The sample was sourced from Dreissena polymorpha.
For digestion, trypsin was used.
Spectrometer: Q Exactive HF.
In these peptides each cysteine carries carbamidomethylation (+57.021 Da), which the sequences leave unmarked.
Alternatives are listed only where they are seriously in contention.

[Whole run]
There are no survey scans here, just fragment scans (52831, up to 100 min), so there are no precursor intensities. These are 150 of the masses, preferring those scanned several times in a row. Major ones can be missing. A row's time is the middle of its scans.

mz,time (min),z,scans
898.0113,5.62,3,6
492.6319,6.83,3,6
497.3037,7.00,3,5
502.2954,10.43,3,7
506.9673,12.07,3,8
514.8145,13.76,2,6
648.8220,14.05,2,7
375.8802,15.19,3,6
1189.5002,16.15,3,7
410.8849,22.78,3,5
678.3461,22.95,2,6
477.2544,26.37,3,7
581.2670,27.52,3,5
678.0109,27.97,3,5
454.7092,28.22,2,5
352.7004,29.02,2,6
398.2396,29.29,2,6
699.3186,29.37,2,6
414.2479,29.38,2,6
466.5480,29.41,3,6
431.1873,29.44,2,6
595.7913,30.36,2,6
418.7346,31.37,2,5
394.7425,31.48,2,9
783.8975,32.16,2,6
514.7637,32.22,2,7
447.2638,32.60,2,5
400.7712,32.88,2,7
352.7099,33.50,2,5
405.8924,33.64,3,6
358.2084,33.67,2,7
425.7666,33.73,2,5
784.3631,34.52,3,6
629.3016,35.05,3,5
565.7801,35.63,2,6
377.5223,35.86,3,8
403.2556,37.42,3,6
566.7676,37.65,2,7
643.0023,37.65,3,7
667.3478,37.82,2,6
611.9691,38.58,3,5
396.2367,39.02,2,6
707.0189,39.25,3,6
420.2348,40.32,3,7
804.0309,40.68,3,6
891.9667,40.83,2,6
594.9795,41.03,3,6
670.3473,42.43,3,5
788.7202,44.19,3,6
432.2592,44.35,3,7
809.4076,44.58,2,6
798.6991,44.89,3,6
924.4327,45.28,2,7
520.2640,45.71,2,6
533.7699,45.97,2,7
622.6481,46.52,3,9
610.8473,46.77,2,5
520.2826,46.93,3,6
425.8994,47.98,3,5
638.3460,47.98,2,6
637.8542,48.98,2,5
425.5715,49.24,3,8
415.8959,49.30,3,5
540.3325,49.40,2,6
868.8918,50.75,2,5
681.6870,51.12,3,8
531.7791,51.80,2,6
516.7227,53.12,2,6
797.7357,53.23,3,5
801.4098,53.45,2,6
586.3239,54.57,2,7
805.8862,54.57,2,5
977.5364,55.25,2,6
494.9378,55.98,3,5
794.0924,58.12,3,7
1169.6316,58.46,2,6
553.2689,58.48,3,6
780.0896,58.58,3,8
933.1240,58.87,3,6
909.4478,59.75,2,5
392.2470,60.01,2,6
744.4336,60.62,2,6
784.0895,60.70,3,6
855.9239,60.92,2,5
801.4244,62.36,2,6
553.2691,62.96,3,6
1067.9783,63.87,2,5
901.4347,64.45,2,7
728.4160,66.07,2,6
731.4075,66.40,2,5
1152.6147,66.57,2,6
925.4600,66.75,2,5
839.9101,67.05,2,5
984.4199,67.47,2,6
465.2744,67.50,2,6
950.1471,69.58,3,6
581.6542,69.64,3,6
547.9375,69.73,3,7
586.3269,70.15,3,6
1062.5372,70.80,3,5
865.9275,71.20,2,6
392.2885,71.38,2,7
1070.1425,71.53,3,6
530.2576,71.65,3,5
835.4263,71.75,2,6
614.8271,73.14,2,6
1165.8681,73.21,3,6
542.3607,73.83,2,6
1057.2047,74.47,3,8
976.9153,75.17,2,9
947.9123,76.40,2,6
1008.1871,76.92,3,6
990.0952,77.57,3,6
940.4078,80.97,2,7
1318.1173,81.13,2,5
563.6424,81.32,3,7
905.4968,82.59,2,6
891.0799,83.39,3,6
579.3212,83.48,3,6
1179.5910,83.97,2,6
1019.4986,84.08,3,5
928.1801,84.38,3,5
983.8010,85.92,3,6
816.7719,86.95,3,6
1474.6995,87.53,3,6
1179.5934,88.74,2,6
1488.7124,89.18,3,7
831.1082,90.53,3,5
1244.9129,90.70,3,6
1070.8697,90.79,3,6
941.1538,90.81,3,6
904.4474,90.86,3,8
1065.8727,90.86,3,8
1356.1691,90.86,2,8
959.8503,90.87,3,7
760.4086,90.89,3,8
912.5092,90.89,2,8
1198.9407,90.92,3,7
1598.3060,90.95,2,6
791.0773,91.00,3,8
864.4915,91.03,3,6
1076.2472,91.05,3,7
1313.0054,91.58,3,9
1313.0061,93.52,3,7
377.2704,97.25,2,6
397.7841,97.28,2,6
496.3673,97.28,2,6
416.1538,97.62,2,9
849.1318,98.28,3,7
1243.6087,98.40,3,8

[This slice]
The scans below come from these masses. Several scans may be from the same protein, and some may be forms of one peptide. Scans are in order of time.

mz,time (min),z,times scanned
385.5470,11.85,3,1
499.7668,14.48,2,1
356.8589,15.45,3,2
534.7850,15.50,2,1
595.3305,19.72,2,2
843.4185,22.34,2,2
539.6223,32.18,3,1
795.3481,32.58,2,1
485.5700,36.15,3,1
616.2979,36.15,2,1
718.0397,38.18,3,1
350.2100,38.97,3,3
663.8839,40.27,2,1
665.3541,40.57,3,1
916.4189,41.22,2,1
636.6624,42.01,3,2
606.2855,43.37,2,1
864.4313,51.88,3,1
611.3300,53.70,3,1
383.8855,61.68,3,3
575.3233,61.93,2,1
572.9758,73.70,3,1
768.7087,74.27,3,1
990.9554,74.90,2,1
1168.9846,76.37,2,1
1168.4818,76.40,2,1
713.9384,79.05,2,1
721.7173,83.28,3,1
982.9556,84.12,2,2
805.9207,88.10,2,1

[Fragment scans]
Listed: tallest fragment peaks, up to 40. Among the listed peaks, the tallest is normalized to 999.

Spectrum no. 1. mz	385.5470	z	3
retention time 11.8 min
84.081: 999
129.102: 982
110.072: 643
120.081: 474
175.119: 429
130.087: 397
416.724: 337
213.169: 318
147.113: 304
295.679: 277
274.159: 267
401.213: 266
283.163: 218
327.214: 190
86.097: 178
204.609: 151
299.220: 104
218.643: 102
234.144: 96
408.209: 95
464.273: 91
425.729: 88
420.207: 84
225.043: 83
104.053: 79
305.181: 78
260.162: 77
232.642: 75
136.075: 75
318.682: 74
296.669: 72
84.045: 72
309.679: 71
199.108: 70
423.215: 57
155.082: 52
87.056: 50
Interpreted peaks:
y_1 147.113
y_2 234.144
y_3 305.181
y_4 420.207
b_3 327.214
b_4 464.273
b_4(2+) 232.642
b_5(2+) 283.163
b_6(2+) 318.682
b_8(2+) 425.729
y_1-18 129.102
y_1-17 130.087
b_5-18(2+) 274.159
b_6-18(2+) 309.679
b_8-18(2+) 416.724
a_3 299.220
Imm-K-17 84.081
Imm-L/I 86.097
Imm-H 110.072
Ranked matches:
- RGIHTAVDASK [0.99]

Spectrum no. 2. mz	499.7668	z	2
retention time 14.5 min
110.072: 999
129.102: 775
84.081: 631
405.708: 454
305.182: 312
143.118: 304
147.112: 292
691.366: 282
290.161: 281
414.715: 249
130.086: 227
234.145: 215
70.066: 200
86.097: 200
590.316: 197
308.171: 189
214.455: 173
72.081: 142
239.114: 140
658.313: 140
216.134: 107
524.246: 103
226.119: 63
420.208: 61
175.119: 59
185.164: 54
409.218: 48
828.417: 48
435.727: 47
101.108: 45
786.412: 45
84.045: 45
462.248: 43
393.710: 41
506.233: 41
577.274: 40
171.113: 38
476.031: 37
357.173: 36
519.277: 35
Against scan 1, the neutral mass is about 156.10 Da lighter. Recurring here: scan 1's y_1, y_2, y_3 and y_4. Shifted by that mass: that scan's b_3 to 171.113 (b_2 here), b_4 to 308.171 (b_3 here).
Interpreted peaks:
y_1 147.112
y_2 234.145
y_3 305.182
y_4 420.208
y_5 519.277
y_6 590.316
y_7 691.366
y_8 828.417
y_8(2+) 414.715
b_2 171.113
b_3 308.171
b_4 409.218
b_6(2+) 290.161
y_1-18 129.102
y_1-17 130.086
y_2-18 216.134
y_8-18(2+) 405.708
b_5-18 462.248
a_2 143.118
HT internal 239.114
Imm-V 72.081
Imm-K-17 84.081
Imm-L/I 86.097
Imm-K 101.108
Imm-H 110.072
Ranked matches:
- GIHTAVDASK [0.99]

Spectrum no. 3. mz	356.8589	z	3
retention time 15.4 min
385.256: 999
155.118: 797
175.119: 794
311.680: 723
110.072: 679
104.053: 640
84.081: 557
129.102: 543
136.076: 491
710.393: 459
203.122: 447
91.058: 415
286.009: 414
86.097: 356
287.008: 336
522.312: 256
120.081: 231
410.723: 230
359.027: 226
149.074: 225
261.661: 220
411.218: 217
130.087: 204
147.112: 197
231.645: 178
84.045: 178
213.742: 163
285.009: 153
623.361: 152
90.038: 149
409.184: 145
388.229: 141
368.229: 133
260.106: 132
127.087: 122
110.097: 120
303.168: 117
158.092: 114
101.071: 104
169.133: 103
Interpreted peaks:
y_1 175.119
y_3 385.256
y_4 522.312
y_4(2+) 261.661
y_5 623.361
y_6 710.393
y_1-17 158.092
y_3-17 368.229
y_7-18(2+) 410.723
y_7-17(2+) 411.218
a_2 203.122
MQ internal 260.106
Imm-Q-17 84.045
Imm-L/I 86.097
Imm-Q 101.071
Imm-M 104.053
Imm-H 110.072
Ranked matches:
- VMQSTHPIR [0.99]

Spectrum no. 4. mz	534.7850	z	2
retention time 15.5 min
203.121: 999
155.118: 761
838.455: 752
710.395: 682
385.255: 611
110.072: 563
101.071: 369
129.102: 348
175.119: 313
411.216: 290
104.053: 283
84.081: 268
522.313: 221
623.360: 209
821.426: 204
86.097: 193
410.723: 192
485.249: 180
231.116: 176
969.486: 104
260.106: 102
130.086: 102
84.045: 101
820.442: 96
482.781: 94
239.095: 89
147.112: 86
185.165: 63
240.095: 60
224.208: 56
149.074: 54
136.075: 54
The same neutral mass as scan 3, in a different charge state and at about the same time. Recurring here: scan 3's y_1, y_3, y_4, y_5 and y_6.
Interpreted peaks:
y_1 175.119
y_3 385.255
y_4 522.313
y_5 623.360
y_6 710.395
y_7 838.455
y_8 969.486
y_8(2+) 485.249
b_2 231.116
y_7-18 820.442
y_7-17 821.426
y_7-18(2+) 410.723
y_7-17(2+) 411.216
a_2 203.121
MQ internal 260.106
Imm-Q-17 84.045
Imm-L/I 86.097
Imm-Q 101.071
Imm-M 104.053
Imm-H 110.072
Ranked matches:
- VMQSTHPIR [0.99]

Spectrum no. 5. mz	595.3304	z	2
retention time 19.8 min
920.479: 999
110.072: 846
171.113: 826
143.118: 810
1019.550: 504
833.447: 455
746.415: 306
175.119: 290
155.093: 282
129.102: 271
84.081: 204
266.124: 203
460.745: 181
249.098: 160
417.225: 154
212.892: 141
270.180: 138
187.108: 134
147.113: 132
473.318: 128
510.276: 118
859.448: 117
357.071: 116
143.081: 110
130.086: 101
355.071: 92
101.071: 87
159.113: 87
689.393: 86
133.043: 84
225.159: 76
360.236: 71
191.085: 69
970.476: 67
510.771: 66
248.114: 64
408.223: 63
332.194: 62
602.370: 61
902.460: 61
Interpreted peaks:
y_1 175.119
y_3 360.236
y_4 473.318
y_6 689.393
y_7 746.415
y_8 833.447
y_8(2+) 417.225
y_9 920.479
y_9(2+) 460.745
y_10 1019.550
y_10(2+) 510.276
b_2 171.113
b_3 270.180
y_8-18(2+) 408.223
y_9-18 902.460
a_2 143.118
VS-28 internal 159.113
VS internal 187.108
Imm-K-17 84.081
Ranked matches:
- AVVSSGSELGKR [0.99]

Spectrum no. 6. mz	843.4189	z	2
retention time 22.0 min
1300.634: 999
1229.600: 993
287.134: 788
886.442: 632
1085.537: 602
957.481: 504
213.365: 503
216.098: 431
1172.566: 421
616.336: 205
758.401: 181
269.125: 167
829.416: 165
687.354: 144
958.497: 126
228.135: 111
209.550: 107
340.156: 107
Interpreted peaks:
y_6 687.354
y_7 758.401
y_8 829.416
y_9 886.442
y_10 957.481
y_12 1085.537
y_13 1172.566
y_14 1229.600
y_15 1300.634
b_3 216.098
b_4 287.134
b_4-18 269.125
GAV internal 228.135
Ranked matches:
- SAGAVAGSGAAGAAAGQQQR [0.99]

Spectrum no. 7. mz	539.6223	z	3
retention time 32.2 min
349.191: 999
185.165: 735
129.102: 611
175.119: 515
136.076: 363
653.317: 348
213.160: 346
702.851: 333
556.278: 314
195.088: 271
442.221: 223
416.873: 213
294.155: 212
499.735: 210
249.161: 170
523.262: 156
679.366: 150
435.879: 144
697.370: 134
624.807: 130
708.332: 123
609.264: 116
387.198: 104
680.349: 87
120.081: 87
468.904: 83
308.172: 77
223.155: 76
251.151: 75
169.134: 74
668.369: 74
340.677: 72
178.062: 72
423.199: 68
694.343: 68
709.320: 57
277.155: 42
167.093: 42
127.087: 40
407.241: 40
Interpreted peaks:
y_1 175.119
y_3 387.198
y_6 697.370
y_6(2+) 349.191
y_8(2+) 442.221
y_9(2+) 499.735
y_10(2+) 556.278
y_11(2+) 624.807
y_12(2+) 653.317
y_12(3+) 435.879
y_13(2+) 702.851
y_13(3+) 468.904
b_2 213.160
y_6-18 679.366
y_6-17 680.349
y_6-17(2+) 340.677
y_13-17(2+) 694.343
a_2 185.165
GH-28 internal 167.093
GH internal 195.088
HI-28 internal 223.155
HI internal 251.151
VGH internal 294.155
GHI internal 308.172
IVGH internal 407.241
GHID internal 423.199
Ranked matches:
- VIVGHIDADGPRPDR [0.99]

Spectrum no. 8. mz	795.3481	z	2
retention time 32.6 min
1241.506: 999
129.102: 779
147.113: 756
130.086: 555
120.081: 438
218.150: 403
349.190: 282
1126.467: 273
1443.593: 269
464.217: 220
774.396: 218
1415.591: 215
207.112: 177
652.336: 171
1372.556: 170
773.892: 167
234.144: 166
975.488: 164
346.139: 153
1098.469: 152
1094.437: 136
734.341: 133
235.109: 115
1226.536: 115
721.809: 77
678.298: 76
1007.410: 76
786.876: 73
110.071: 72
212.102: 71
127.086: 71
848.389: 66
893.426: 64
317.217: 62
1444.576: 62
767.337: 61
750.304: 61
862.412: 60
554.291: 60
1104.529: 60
Interpreted peaks:
y_1 147.113
y_2 218.150
y_3 349.190
y_4 464.217
y_9 1098.469
y_10 1226.536
y_11(2+) 678.298
y_12(2+) 721.809
b_2 235.109
b_7 848.389
b_9 1126.467
b_10 1241.506
b_11 1372.556
b_12 1443.593
y_1-18 129.102
y_1-17 130.086
b_3-18 346.139
a_2 207.112
a_12 1415.591
Imm-F 120.081
Ranked matches:
- FSEQAERYDDMAK [0.99]

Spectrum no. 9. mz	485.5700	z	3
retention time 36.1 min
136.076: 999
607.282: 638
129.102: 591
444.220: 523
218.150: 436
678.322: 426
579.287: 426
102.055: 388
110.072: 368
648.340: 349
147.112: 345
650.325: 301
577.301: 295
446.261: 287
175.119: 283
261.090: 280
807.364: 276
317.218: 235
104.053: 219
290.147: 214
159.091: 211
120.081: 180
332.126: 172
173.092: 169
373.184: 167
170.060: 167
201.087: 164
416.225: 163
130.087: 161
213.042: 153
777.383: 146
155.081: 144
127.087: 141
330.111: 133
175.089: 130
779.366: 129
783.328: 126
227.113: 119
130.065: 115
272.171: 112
Interpreted peaks:
y_1 147.112
y_2 218.150
y_3 317.218
y_4 446.261
y_5 577.301
y_6 648.340
y_7 777.383
b_3 373.184
b_4 444.220
b_5 607.282
b_6 678.322
b_7 807.364
y_1-18 129.102
y_1-17 130.087
b_2-17 227.113
a_4 416.225
a_5 579.287
a_6 650.325
a_7 779.366
EA-28 internal 173.092
EA internal 201.087
ME internal 261.090
EAM internal 332.126
Imm-E 102.055
Imm-M 104.053
Imm-Y 136.076
Ranked matches:
- SREAYAEAMEVAK [0.99]

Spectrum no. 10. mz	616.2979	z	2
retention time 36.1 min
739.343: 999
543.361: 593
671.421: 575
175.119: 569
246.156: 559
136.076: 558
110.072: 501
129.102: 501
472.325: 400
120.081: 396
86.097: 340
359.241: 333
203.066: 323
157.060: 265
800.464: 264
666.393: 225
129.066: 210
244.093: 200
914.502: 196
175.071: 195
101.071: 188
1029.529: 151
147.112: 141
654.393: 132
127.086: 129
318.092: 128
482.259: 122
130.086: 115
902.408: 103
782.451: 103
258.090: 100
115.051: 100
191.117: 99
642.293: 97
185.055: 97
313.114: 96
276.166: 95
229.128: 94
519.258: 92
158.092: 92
Interpreted peaks:
y_1 175.119
y_2 246.156
y_3 359.241
y_4 472.325
y_5 543.361
y_6 671.421
y_7 800.464
y_8 914.502
y_9 1029.529
b_2 203.066
b_3 318.092
y_1-17 158.092
y_2-17 229.128
y_6-17 654.393
y_7-18 782.451
b_2-18 185.055
a_2 175.071
NE internal 244.093
Imm-L/I 86.097
Imm-Q 101.071
Ranked matches:
- SDDNEQALIAR [0.99]

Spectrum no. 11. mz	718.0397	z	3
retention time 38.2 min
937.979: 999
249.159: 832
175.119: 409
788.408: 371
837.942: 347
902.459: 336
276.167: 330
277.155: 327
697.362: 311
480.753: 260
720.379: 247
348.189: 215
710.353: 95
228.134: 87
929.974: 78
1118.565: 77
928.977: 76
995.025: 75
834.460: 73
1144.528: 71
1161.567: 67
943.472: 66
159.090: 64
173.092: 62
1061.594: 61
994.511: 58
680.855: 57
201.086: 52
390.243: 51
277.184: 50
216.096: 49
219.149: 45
Interpreted peaks:
y_1 175.119
y_3 390.243
y_12(2+) 680.855
y_14(2+) 788.408
y_15(2+) 837.942
y_16(2+) 902.459
y_17(2+) 937.979
y_18(2+) 994.511
b_2 277.155
b_3 348.189
y_8-18 943.472
y_17-18(2+) 928.977
a_2 249.159
AT internal 173.092
AE internal 201.086
SQ internal 216.096
Ranked matches:
- YLAEVSQATARDEVVEKSR with an M+1 precursor [0.90]

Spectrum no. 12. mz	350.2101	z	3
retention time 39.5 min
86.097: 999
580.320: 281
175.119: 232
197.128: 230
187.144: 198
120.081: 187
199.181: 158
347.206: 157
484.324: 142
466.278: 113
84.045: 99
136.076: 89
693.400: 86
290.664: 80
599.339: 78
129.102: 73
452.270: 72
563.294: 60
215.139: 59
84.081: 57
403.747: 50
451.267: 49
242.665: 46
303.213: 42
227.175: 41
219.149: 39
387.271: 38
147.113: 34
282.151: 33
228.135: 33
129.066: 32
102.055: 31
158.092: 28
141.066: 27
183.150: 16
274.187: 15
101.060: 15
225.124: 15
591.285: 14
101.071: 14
Interpreted peaks:
y_1 175.119
y_2 303.213
y_3 466.278
y_4 580.320
y_4(2+) 290.664
y_5 693.400
y_5(2+) 347.206
y_6(2+) 403.747
y_1-17 158.092
y_4-17 563.294
y_4-17(2+) 282.151
b_2-18 225.124
a_1 102.055
a_2 215.139
LL-28 internal 199.181
LL internal 227.175
LN internal 228.135
Imm-E-18 84.045
Imm-K-17 84.081
Imm-L/I 86.097
Imm-Y 136.076
Ranked matches:
- ELLLNYKR [0.99]

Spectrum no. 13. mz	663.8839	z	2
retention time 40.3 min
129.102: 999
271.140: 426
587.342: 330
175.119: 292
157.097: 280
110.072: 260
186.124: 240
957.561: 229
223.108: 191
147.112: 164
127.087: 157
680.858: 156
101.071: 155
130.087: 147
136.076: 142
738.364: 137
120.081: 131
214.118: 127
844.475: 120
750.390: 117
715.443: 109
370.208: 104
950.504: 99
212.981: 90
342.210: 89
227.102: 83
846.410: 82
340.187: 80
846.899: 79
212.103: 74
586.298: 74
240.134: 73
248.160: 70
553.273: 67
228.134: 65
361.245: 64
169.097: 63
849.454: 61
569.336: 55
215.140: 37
Interpreted peaks:
y_1 147.112
y_2 248.160
y_3 361.245
y_5 587.342
y_6 715.443
y_7 844.475
y_8 957.561
b_2 157.097
b_3 271.140
b_4 370.208
y_1-17 130.087
y_5-18 569.336
a_2 129.102
a_4 342.210
VN-28 internal 186.124
VN internal 214.118
LT internal 215.140
PE internal 227.102
PEL internal 340.187
Ranked matches:
- GVNVLEKPELTK [0.99]

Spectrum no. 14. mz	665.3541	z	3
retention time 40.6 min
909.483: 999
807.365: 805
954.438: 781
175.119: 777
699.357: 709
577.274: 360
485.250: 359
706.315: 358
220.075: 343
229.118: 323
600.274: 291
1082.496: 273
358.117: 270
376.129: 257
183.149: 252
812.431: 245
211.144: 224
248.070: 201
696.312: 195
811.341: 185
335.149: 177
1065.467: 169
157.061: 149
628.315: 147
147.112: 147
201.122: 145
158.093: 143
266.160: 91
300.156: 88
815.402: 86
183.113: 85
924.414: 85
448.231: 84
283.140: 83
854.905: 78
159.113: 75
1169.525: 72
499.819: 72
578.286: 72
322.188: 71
Interpreted peaks:
y_1 175.119
y_3 485.250
y_6 812.431
y_7 909.483
b_2 229.118
b_3 300.156
b_5 600.274
y_1-17 158.093
a_2 201.122
Ranked matches:
- LDAYHKQTKPLVDFYR [0.99]

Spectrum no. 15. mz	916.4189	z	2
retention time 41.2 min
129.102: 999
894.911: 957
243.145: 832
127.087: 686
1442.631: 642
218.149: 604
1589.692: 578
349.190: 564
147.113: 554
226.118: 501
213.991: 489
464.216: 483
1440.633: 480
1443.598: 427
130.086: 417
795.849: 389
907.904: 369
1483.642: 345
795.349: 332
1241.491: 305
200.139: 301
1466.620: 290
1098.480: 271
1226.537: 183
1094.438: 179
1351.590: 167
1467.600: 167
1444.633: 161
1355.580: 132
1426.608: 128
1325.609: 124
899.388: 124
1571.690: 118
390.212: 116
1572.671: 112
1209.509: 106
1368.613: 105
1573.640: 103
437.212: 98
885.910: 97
Relative to scan 8, the neutral mass is about 242.14 Da heavier. The peaks in common include that scan's y_1, y_2, y_3, y_4, y_9 and y_10. Shifted by that mass: scan 8's b_9 to 1368.613 (b_11 here), b_10 to 1483.642 (b_12 here).
Interpreted peaks:
y_1 147.113
y_2 218.149
y_3 349.190
y_4 464.216
y_9 1098.480
y_10 1226.537
y_11 1355.580
y_12 1442.631
y_13 1589.692
y_13(2+) 795.349
b_2 243.145
b_3 390.212
b_11 1368.613
b_12 1483.642
y_1-18 129.102
y_1-17 130.086
y_2-18 200.139
y_10-17 1209.509
y_13-18 1571.690
y_13-17 1572.671
b_2-17 226.118
b_11-17 1351.590
b_12-17 1466.620
prec-17(2+) 907.904
y_13(2+)+i 795.849
Ranked matches:
- AK[Carbamyl]FSEQAERYDDMAK [0.75]
- [Carbamyl]-AKFSEQAERYDDMAK [0.15]
The fragments leave the site open.

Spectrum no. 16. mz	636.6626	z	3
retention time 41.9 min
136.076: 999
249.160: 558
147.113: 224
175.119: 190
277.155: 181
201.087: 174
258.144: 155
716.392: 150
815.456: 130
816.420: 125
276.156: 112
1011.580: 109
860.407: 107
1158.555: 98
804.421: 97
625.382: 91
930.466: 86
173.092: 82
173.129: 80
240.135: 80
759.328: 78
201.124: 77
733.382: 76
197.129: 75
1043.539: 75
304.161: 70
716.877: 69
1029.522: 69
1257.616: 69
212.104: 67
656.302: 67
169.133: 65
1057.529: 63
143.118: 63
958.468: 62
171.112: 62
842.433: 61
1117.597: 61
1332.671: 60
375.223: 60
Interpreted peaks:
y_1 147.113
y_2 276.156
y_3 375.223
y_10 1117.597
y_12 1332.671
y_15(2+) 816.420
b_2 277.155
y_2-18 258.144
y_9-17 1029.522
a_2 249.160
AT internal 173.092
AE internal 201.087
Imm-Y 136.076
Ranked matches:
- YLAEVSQATARDEVVEK [0.90]

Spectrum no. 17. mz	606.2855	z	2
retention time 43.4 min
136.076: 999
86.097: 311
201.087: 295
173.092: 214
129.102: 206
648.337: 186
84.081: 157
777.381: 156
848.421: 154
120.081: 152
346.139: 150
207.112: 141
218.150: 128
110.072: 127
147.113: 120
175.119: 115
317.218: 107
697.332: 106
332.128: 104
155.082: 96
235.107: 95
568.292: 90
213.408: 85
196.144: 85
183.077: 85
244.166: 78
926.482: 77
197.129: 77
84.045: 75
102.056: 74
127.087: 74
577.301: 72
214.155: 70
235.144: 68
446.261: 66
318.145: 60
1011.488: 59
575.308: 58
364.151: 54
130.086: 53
Relative to scan 9, the neutral mass is about 243.13 Da lighter. The peaks in common include that scan's y_1, y_2, y_3, y_4, y_5, y_6 and y_7. Shifted by that mass: scan 9's b_4 to 201.087 (b_2 here), b_5 to 364.151 (b_3 here).
Interpreted peaks:
y_1 147.113
y_2 218.150
y_3 317.218
y_4 446.261
y_5 577.301
y_6 648.337
y_7 777.381
y_8 848.421
y_9 1011.488
b_2 201.087
b_3 364.151
y_1-18 129.102
y_1-17 130.086
b_2-18 183.077
b_3-18 346.139
a_1 102.056
a_2 173.092
AY-28 internal 207.112
AY internal 235.107
EAM internal 332.128
Imm-E-18 84.045
Imm-K-17 84.081
Imm-Y 136.076
Ranked matches:
- EAYAEAMEVAK [0.99]

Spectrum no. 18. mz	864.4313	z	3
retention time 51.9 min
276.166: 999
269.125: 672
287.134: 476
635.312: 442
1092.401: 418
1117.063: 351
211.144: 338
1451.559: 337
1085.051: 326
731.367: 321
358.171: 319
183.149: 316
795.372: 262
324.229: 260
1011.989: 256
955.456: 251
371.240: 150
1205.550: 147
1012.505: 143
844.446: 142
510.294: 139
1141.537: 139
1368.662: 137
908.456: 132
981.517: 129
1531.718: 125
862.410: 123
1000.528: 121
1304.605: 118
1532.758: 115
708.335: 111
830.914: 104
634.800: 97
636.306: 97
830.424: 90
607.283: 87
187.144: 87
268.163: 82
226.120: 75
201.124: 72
Interpreted peaks:
y_5 607.283
y_6 708.335
y_7 795.372
y_8 908.456
y_10 1205.550
y_11 1304.605
y_14(2+) 862.410
y_16(2+) 955.456
y_17(2+) 1011.989
y_19(2+) 1117.063
b_3 287.134
b_4 358.171
y_3-64 371.240
y_7-64 731.367
y_8-64 844.446
y_9-64 981.517
y_10-64 1141.537
y_12-64 1368.662
b_3-18 269.125
b_19-17(2+) 1012.505
PLL internal 324.229
PLLAD internal 510.294
Ranked matches:
- GTQAPLLADKYQVCHLSTGDM[Oxidation]LR with an M+1 precursor [0.99]

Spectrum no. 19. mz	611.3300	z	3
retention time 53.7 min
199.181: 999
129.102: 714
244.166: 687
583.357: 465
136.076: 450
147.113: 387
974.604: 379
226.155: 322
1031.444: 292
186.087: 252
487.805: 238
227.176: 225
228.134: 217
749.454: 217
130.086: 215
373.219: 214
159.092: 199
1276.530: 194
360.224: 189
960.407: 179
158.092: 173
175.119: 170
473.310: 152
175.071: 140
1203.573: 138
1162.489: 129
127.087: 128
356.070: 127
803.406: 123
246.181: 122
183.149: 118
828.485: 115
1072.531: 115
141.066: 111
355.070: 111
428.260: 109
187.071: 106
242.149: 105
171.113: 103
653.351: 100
Interpreted peaks:
y_1 147.113
y_2 246.181
y_3 360.224
y_4 473.310
y_6 749.454
y_8 974.604
y_8(2+) 487.805
y_11(2+) 653.351
y_14(2+) 803.406
b_2 227.176
y_1-18 129.102
y_1-17 130.086
a_2 199.181
Imm-Y 136.076
Ranked matches:
- IINADTDDPKYIINVK [0.99]

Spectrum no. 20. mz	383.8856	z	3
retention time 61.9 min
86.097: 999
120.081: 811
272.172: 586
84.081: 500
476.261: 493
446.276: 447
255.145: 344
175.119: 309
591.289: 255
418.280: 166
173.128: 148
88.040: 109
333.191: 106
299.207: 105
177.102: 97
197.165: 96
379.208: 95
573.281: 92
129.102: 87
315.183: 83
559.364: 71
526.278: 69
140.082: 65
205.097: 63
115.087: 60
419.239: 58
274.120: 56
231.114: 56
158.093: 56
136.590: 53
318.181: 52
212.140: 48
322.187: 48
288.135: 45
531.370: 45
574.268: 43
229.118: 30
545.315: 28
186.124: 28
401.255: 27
Interpreted peaks:
y_1 175.119
y_2 272.172
y_2(2+) 136.590
y_3 419.239
y_4 476.261
y_5 591.289
b_2 186.124
b_3 333.191
b_4 446.276
b_5 559.364
y_1-17 158.093
y_2-17 255.145
y_5-18 573.281
b_3-18 315.183
a_4 418.280
GF-28 internal 177.102
GF internal 205.097
LD internal 229.118
GFL internal 318.181
Imm-K-17 84.081
Imm-L/I 86.097
Imm-D 88.040
Imm-F 120.081
Ranked matches:
- KGFLLDGFPR [0.99]

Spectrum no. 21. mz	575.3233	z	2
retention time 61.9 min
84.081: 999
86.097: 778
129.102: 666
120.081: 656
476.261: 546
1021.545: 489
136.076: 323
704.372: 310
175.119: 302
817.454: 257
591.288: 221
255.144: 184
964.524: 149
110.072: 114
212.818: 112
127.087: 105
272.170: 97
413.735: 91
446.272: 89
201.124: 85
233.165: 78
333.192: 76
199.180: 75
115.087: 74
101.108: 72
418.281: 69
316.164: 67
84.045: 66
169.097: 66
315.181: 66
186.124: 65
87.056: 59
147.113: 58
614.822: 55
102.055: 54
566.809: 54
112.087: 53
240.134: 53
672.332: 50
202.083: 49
The same neutral mass as scan 20, in a different charge state and at about the same time. Shared peaks include that scan's b_2, b_3, b_4, y_1, y_2, y_4 and y_5.
Interpreted peaks:
y_1 175.119
y_2 272.170
y_4 476.261
y_5 591.288
y_6 704.372
y_7 817.454
y_8 964.524
y_9 1021.545
b_2 186.124
b_3 333.192
b_4 446.272
y_2-17 255.144
b_2-17 169.097
b_3-18 315.181
b_3-17 316.164
a_1 101.108
a_4 418.281
prec-17(2+) 566.809
Imm-K-17 84.081
Imm-L/I 86.097
Imm-R-17 112.087
Imm-F 120.081
Ranked matches:
- KGFLLDGFPR [0.99]

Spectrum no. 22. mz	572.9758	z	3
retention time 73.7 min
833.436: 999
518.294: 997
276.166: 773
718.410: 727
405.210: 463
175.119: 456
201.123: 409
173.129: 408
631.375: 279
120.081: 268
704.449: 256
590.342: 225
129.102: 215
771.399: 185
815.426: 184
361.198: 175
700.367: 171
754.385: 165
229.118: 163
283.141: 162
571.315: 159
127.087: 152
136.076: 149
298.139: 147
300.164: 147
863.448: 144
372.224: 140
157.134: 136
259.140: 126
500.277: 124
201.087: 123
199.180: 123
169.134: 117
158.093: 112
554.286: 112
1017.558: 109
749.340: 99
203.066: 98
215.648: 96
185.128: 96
Interpreted peaks:
y_1 175.119
y_2 276.166
y_3 405.210
y_4 518.294
y_5 631.375
y_6 718.410
y_7 833.436
y_9 1017.558
b_2 201.123
b_3 372.224
b_4 500.277
b_5 571.315
b_6 700.367
b_7 771.399
y_1-17 158.093
y_2-17 259.140
y_7-18 815.426
a_2 173.129
AL-28 internal 157.134
AL internal 185.128
AE internal 201.087
DS internal 203.066
LD internal 229.118
K[Carbamyl]Q internal 300.164
Ranked matches:
- TVK[Carbamyl]QAEALDSLLETR [0.80]
- [Carbamyl]-TVKQAEALDSLLETR [0.10]
The fragments leave the site open.

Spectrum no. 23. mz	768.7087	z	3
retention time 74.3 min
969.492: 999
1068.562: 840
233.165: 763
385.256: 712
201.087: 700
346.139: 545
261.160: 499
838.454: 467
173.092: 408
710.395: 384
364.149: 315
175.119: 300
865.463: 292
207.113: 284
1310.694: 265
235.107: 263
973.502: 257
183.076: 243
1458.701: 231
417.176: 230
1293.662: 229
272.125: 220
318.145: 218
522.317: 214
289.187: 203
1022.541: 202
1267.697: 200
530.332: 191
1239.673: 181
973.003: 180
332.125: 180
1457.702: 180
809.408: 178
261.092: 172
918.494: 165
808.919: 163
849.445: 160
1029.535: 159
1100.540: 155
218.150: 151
Relative to scan 17, the neutral mass is about 1092.55 Da heavier. Recurring here: that scan's b_2 and b_3. Moved by the same mass: scan 17's y_1 to 1239.673 (y_10 here), y_2 to 1310.694 (y_11 here).
Interpreted peaks:
y_1 175.119
y_3 385.256
y_4 522.317
y_6 710.395
y_7 838.454
y_8 969.492
y_9 1068.562
y_10 1239.673
y_11 1310.694
b_2 201.087
b_3 364.149
y_11-17 1293.662
b_2-18 183.076
b_3-18 346.139
b_4-18 417.176
a_2 173.092
AY-28 internal 207.113
AY internal 235.107
ME internal 261.092
AEA internal 272.125
EAM internal 332.125
Ranked matches:
- EAYAEAMEVAK[Carbamyl]VMQSTHPIR [0.85]

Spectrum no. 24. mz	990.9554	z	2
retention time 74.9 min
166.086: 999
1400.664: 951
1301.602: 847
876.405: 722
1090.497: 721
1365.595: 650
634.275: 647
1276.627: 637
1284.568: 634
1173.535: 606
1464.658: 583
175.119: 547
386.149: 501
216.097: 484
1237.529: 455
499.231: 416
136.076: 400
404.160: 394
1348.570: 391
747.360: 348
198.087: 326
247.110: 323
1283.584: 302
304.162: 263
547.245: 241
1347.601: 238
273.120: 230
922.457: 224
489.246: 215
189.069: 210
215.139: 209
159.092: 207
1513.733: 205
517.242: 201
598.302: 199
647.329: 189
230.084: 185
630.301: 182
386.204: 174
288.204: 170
Interpreted peaks:
y_1 175.119
y_2 304.162
y_4 547.245
y_5 634.275
y_6 747.360
y_7 876.405
y_9 1090.497
y_10 1237.529
y_11 1365.595
y_12 1464.658
b_2 189.069
b_4 404.160
b_5 517.242
y_10-64 1173.535
y_11-17 1348.570
y_12-64 1400.664
b_4-18 386.149
b_5-18 499.231
b_6-18 598.302
a_5 489.246
NT-18 internal 198.087
TL internal 215.139
NT internal 216.097
M[Oxidation]V internal 247.110
Ranked matches:
- GMNTLVQM[Oxidation]VDELSNEER [0.99]

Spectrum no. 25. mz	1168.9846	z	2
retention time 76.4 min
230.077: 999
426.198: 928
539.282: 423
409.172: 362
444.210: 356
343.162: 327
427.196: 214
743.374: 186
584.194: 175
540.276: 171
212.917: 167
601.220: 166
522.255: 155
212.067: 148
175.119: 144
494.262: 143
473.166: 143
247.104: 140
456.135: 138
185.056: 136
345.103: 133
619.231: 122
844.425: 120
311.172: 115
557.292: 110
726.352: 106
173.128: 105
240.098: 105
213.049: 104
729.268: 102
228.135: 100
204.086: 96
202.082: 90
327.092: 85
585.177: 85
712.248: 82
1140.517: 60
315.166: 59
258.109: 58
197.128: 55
Interpreted peaks:
y_2 247.104
y_5 619.231
b_2 230.077
b_3 343.162
b_4 444.210
b_5 557.292
b_6 743.374
b_7 844.425
y_3-17 345.103
y_4-18 473.166
y_5-18 601.220
b_2-18 212.067
b_2-17 213.049
b_4-18 426.198
b_5-18 539.282
b_6-17 726.352
a_2 202.082
a_3 315.166
NL internal 228.135
QE-18 internal 240.098
QE internal 258.109
Ranked matches:
- DNLTLWTSDAQNDDQQEDNN with an M+1 precursor [0.90]

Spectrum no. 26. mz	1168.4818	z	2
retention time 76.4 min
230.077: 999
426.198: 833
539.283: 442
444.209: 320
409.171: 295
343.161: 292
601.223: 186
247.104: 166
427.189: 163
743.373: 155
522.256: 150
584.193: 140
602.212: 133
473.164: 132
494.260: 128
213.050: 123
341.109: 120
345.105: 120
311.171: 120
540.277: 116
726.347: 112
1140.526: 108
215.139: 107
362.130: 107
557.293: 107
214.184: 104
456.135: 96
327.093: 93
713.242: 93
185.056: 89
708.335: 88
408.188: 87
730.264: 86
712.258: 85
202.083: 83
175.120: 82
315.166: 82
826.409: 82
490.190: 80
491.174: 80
Interpreted peaks:
y_2 247.104
y_3 362.130
y_4 491.174
b_2 230.077
b_3 343.161
b_4 444.209
b_5 557.293
b_6 743.373
y_3-17 345.105
y_4-18 473.164
y_5-18 601.223
y_6-17 730.264
b_2-17 213.050
b_4-18 426.198
b_5-18 539.283
b_6-17 726.347
b_7-18 826.409
a_2 202.083
a_3 315.166
LT internal 215.139
WTSD internal 490.190
Ranked matches:
- DNLTLWTSDAQNDDQQEDNN [0.90]

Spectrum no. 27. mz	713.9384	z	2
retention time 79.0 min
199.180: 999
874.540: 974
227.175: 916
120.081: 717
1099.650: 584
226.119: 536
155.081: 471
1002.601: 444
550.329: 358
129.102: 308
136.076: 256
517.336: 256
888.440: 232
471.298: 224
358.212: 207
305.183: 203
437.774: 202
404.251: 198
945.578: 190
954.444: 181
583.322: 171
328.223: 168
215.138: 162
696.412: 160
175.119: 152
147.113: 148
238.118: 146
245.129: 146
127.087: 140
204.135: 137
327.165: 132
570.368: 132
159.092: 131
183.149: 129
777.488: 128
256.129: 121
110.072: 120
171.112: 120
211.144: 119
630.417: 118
Interpreted peaks:
y_1 147.113
y_3 305.183
y_4 404.251
y_5 517.336
y_6 630.417
y_7 777.488
y_8 874.540
y_8(2+) 437.774
y_9 945.578
y_10 1002.601
y_11 1099.650
y_11(2+) 550.329
b_2 227.175
b_3 328.223
y_1-18 129.102
a_2 199.180
PG-28 internal 127.087
PG internal 155.081
LT internal 215.138
PGA internal 226.119
TPG-18 internal 238.118
PF internal 245.129
TPG internal 256.129
TPGA internal 327.165
PFI internal 358.212
PFIL internal 471.298
PFILV internal 570.368
PGAPFI internal 583.322
Imm-F 120.081
Ranked matches:
- LLTPGAPFILVGTK [0.99]

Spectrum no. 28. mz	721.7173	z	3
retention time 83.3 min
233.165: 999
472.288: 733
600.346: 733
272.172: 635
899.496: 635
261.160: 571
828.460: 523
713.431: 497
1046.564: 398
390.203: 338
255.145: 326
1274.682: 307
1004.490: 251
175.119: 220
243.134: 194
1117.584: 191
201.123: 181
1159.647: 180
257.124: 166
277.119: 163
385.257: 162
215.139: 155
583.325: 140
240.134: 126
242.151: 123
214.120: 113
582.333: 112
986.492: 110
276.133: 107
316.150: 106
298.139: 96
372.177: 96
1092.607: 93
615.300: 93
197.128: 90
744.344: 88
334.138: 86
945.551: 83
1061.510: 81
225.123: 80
Interpreted peaks:
y_1 175.119
y_2 272.172
y_3 385.257
y_4 472.288
y_5 600.346
y_6 713.431
y_7 828.460
y_8 899.496
y_9 1046.564
y_10 1159.647
y_11 1274.682
b_2 261.160
b_3 390.203
b_8 1004.490
b_9 1117.584
y_2-17 255.145
y_5-18 582.333
y_5-17 583.325
b_8-18 986.492
a_2 233.165
SL internal 201.123
EL-28 internal 215.139
EL-18 internal 225.123
LQ internal 242.151
EL internal 243.134
FE internal 277.119
FAD internal 334.138
ELE internal 372.177
Ranked matches:
- LFELEEKDLFADLQSLPR [0.99]

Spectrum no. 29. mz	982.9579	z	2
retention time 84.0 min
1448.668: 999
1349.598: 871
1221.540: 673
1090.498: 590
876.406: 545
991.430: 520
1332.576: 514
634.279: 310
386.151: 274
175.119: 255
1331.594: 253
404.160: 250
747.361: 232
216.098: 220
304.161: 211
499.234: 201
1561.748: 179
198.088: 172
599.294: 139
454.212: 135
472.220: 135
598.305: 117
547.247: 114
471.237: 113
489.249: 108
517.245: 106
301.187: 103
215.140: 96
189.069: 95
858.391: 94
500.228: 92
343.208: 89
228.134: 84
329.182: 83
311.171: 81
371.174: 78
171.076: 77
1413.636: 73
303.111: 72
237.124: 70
Against scan 24, the neutral mass is about 16.00 Da lighter. The peaks in common include that scan's b_5, y_1, y_2, y_4, y_5, y_6, y_7 and y_9. Shifted by that mass: that scan's y_10 to 1221.540, y_11 to 1349.598, y_12 to 1448.668.
Interpreted peaks:
y_1 175.119
y_2 304.161
y_4 547.247
y_5 634.279
y_6 747.361
y_7 876.406
y_8 991.430
y_9 1090.498
y_10 1221.540
y_11 1349.598
y_12 1448.668
y_13 1561.748
b_2 189.069
b_3 303.111
b_4 404.160
b_5 517.245
y_11-18 1331.594
y_11-17 1332.576
b_4-18 386.151
b_5-18 499.234
b_6-18 598.305
b_8-17 858.391
a_5 489.249
NT-18 internal 198.088
TL internal 215.140
NT internal 216.098
VQ internal 228.134
NTL-18 internal 311.171
NTL internal 329.182
Ranked matches:
- GMNTLVQMVDELSNEER [0.99]

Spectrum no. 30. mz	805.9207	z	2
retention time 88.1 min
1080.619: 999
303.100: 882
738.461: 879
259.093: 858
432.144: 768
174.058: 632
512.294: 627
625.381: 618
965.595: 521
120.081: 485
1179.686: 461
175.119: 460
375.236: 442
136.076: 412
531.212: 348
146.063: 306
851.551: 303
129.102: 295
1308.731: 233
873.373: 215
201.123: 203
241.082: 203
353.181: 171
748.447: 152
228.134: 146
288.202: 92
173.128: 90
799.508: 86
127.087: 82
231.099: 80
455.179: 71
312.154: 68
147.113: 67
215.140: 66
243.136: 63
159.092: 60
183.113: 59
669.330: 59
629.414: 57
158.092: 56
Interpreted peaks:
y_1 175.119
y_2 288.202
y_3 375.236
y_4 512.294
y_5 625.381
y_6 738.461
y_7 851.551
y_8 965.595
y_9 1080.619
y_10 1179.686
y_11 1308.731
b_1 174.058
b_2 303.100
b_3 432.144
b_4 531.212
b_7 873.373
y_1-17 158.092
a_1 146.063
SL-28 internal 173.128
SL-18 internal 183.113
SL internal 201.123
NI internal 228.134
EE-28 internal 231.099
EE-18 internal 241.082
EE internal 259.093
Ranked matches:
- [Acetyl]-MEEVDNIILHSLR [0.90]

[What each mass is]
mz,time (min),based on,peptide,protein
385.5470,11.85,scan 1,RGIHTAVDASK,Adenylate kinase (A0A9D4NPM8)
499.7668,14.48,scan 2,GIHTAVDASK,Adenylate kinase (A0A9D4NPM8)
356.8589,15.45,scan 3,VMQSTHPIR,14-3-3 domain-containing protein (A0A9D4I938)
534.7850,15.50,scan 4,VMQSTHPIR,14-3-3 domain-containing protein (A0A9D4I938)
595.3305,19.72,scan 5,AVVSSGSELGKR,Adenylate kinase (A0A9D4NPM8)
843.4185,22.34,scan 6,SAGAVAGSGAAGAAAGQQQR,C2 domain-containing protein (A0A9D4M0X9)
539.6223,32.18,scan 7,VIVGHIDADGPRPDR,Uncharacterized protein (A0A9D4KY49)
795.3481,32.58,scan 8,FSEQAERYDDMAK,14-3-3 domain-containing protein (A0A9D4I938)
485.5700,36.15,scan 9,SREAYAEAMEVAK,14-3-3 domain-containing protein (A0A9D4I938)
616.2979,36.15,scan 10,SDDNEQALIAR,a variant or close relative of Adenylate kinase (A0A9D4NPM8)
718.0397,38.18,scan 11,YLAEVSQATARDEVVEKSR with an M+1 precursor,14-3-3 domain-containing protein (A0A9D4I938)
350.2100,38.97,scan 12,ELLLNYKR,Uncharacterized protein (A0A9D4GPP2)
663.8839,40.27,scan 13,GVNVLEKPELTK,Uncharacterized protein (A0A9D4GPP2)
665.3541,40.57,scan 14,LDAYHKQTKPLVDFYR,Adenylate kinase (A0A9D4NPM8)
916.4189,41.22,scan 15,AK[Carbamyl]FSEQAERYDDMAK (site uncertain),14-3-3 domain-containing protein (A0A9D4I938)
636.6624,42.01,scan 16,YLAEVSQATARDEVVEK,14-3-3 domain-containing protein (A0A9D4I938)
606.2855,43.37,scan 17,EAYAEAMEVAK,14-3-3 domain-containing protein (A0A9D4I938)
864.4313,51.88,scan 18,GTQAPLLADKYQVCHLSTGDM[Oxidation]LR with an M+1 precursor,Adenylate kinase (A0A9D4NPM8)
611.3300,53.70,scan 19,IINADTDDPKYIINVK,26S protease regulatory subunit 7 (A0A9D4GS93)
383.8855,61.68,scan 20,KGFLLDGFPR,Adenylate kinase (A0A9D4NPM8)
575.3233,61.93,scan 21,KGFLLDGFPR,Adenylate kinase (A0A9D4NPM8)
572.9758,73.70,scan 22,TVK[Carbamyl]QAEALDSLLETR (site uncertain),Adenylate kinase (A0A9D4NPM8)
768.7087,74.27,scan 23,EAYAEAMEVAK[Carbamyl]VMQSTHPIR,14-3-3 domain-containing protein (A0A9D4I938)
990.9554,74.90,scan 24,GMNTLVQM[Oxidation]VDELSNEER,14-3-3 domain-containing protein (A0A9D4I938)
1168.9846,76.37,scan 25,DNLTLWTSDAQNDDQQEDNN with an M+1 precursor,14-3-3 domain-containing protein (A0A9D4I938)
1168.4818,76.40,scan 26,DNLTLWTSDAQNDDQQEDNN,14-3-3 domain-containing protein (A0A9D4I938)
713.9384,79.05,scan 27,LLTPGAPFILVGTK,Uncharacterized protein (A0A9D4KY49)
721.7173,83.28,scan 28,LFELEEKDLFADLQSLPR,Achaete scute target 1 (A0A9D4KXE8)
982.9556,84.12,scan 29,GMNTLVQMVDELSNEER,14-3-3 domain-containing protein (A0A9D4I938)
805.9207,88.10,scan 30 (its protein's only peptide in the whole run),[Acetyl]-MEEVDNIILHSLR,Coiled-coil domain-containing protein 22 homolog (A0A9D4KMD1) (rests on one peptide)

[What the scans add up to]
- Scans 1, 2, 5, 10, 14, 18, 20, 21 and 22: 8 peptides of Adenylate kinase (DPMN_022635, A0A9D4NPM8) or of its close relatives.
- Scans 3, 4, 8, 9, 11, 15, 16, 17, 23, 24, 25, 26 and 29: 10 peptides of 14-3-3 domain-containing protein (DPMN_187485, A0A9D4I938). These scans cover residues 12-43, 138-176 and 232-251 of its 251 residues.
- Scans 7 and 27: 2 peptides of Uncharacterized protein (DPMN_090662, A0A9D4KY49). These scans cover residues 29-43 and 160-173 of its 254 residues.
- Scans 12 and 13: 2 peptides of Uncharacterized protein (DPMN_120838, A0A9D4GPP2). These scans cover residues 101-120 of its 193 residues.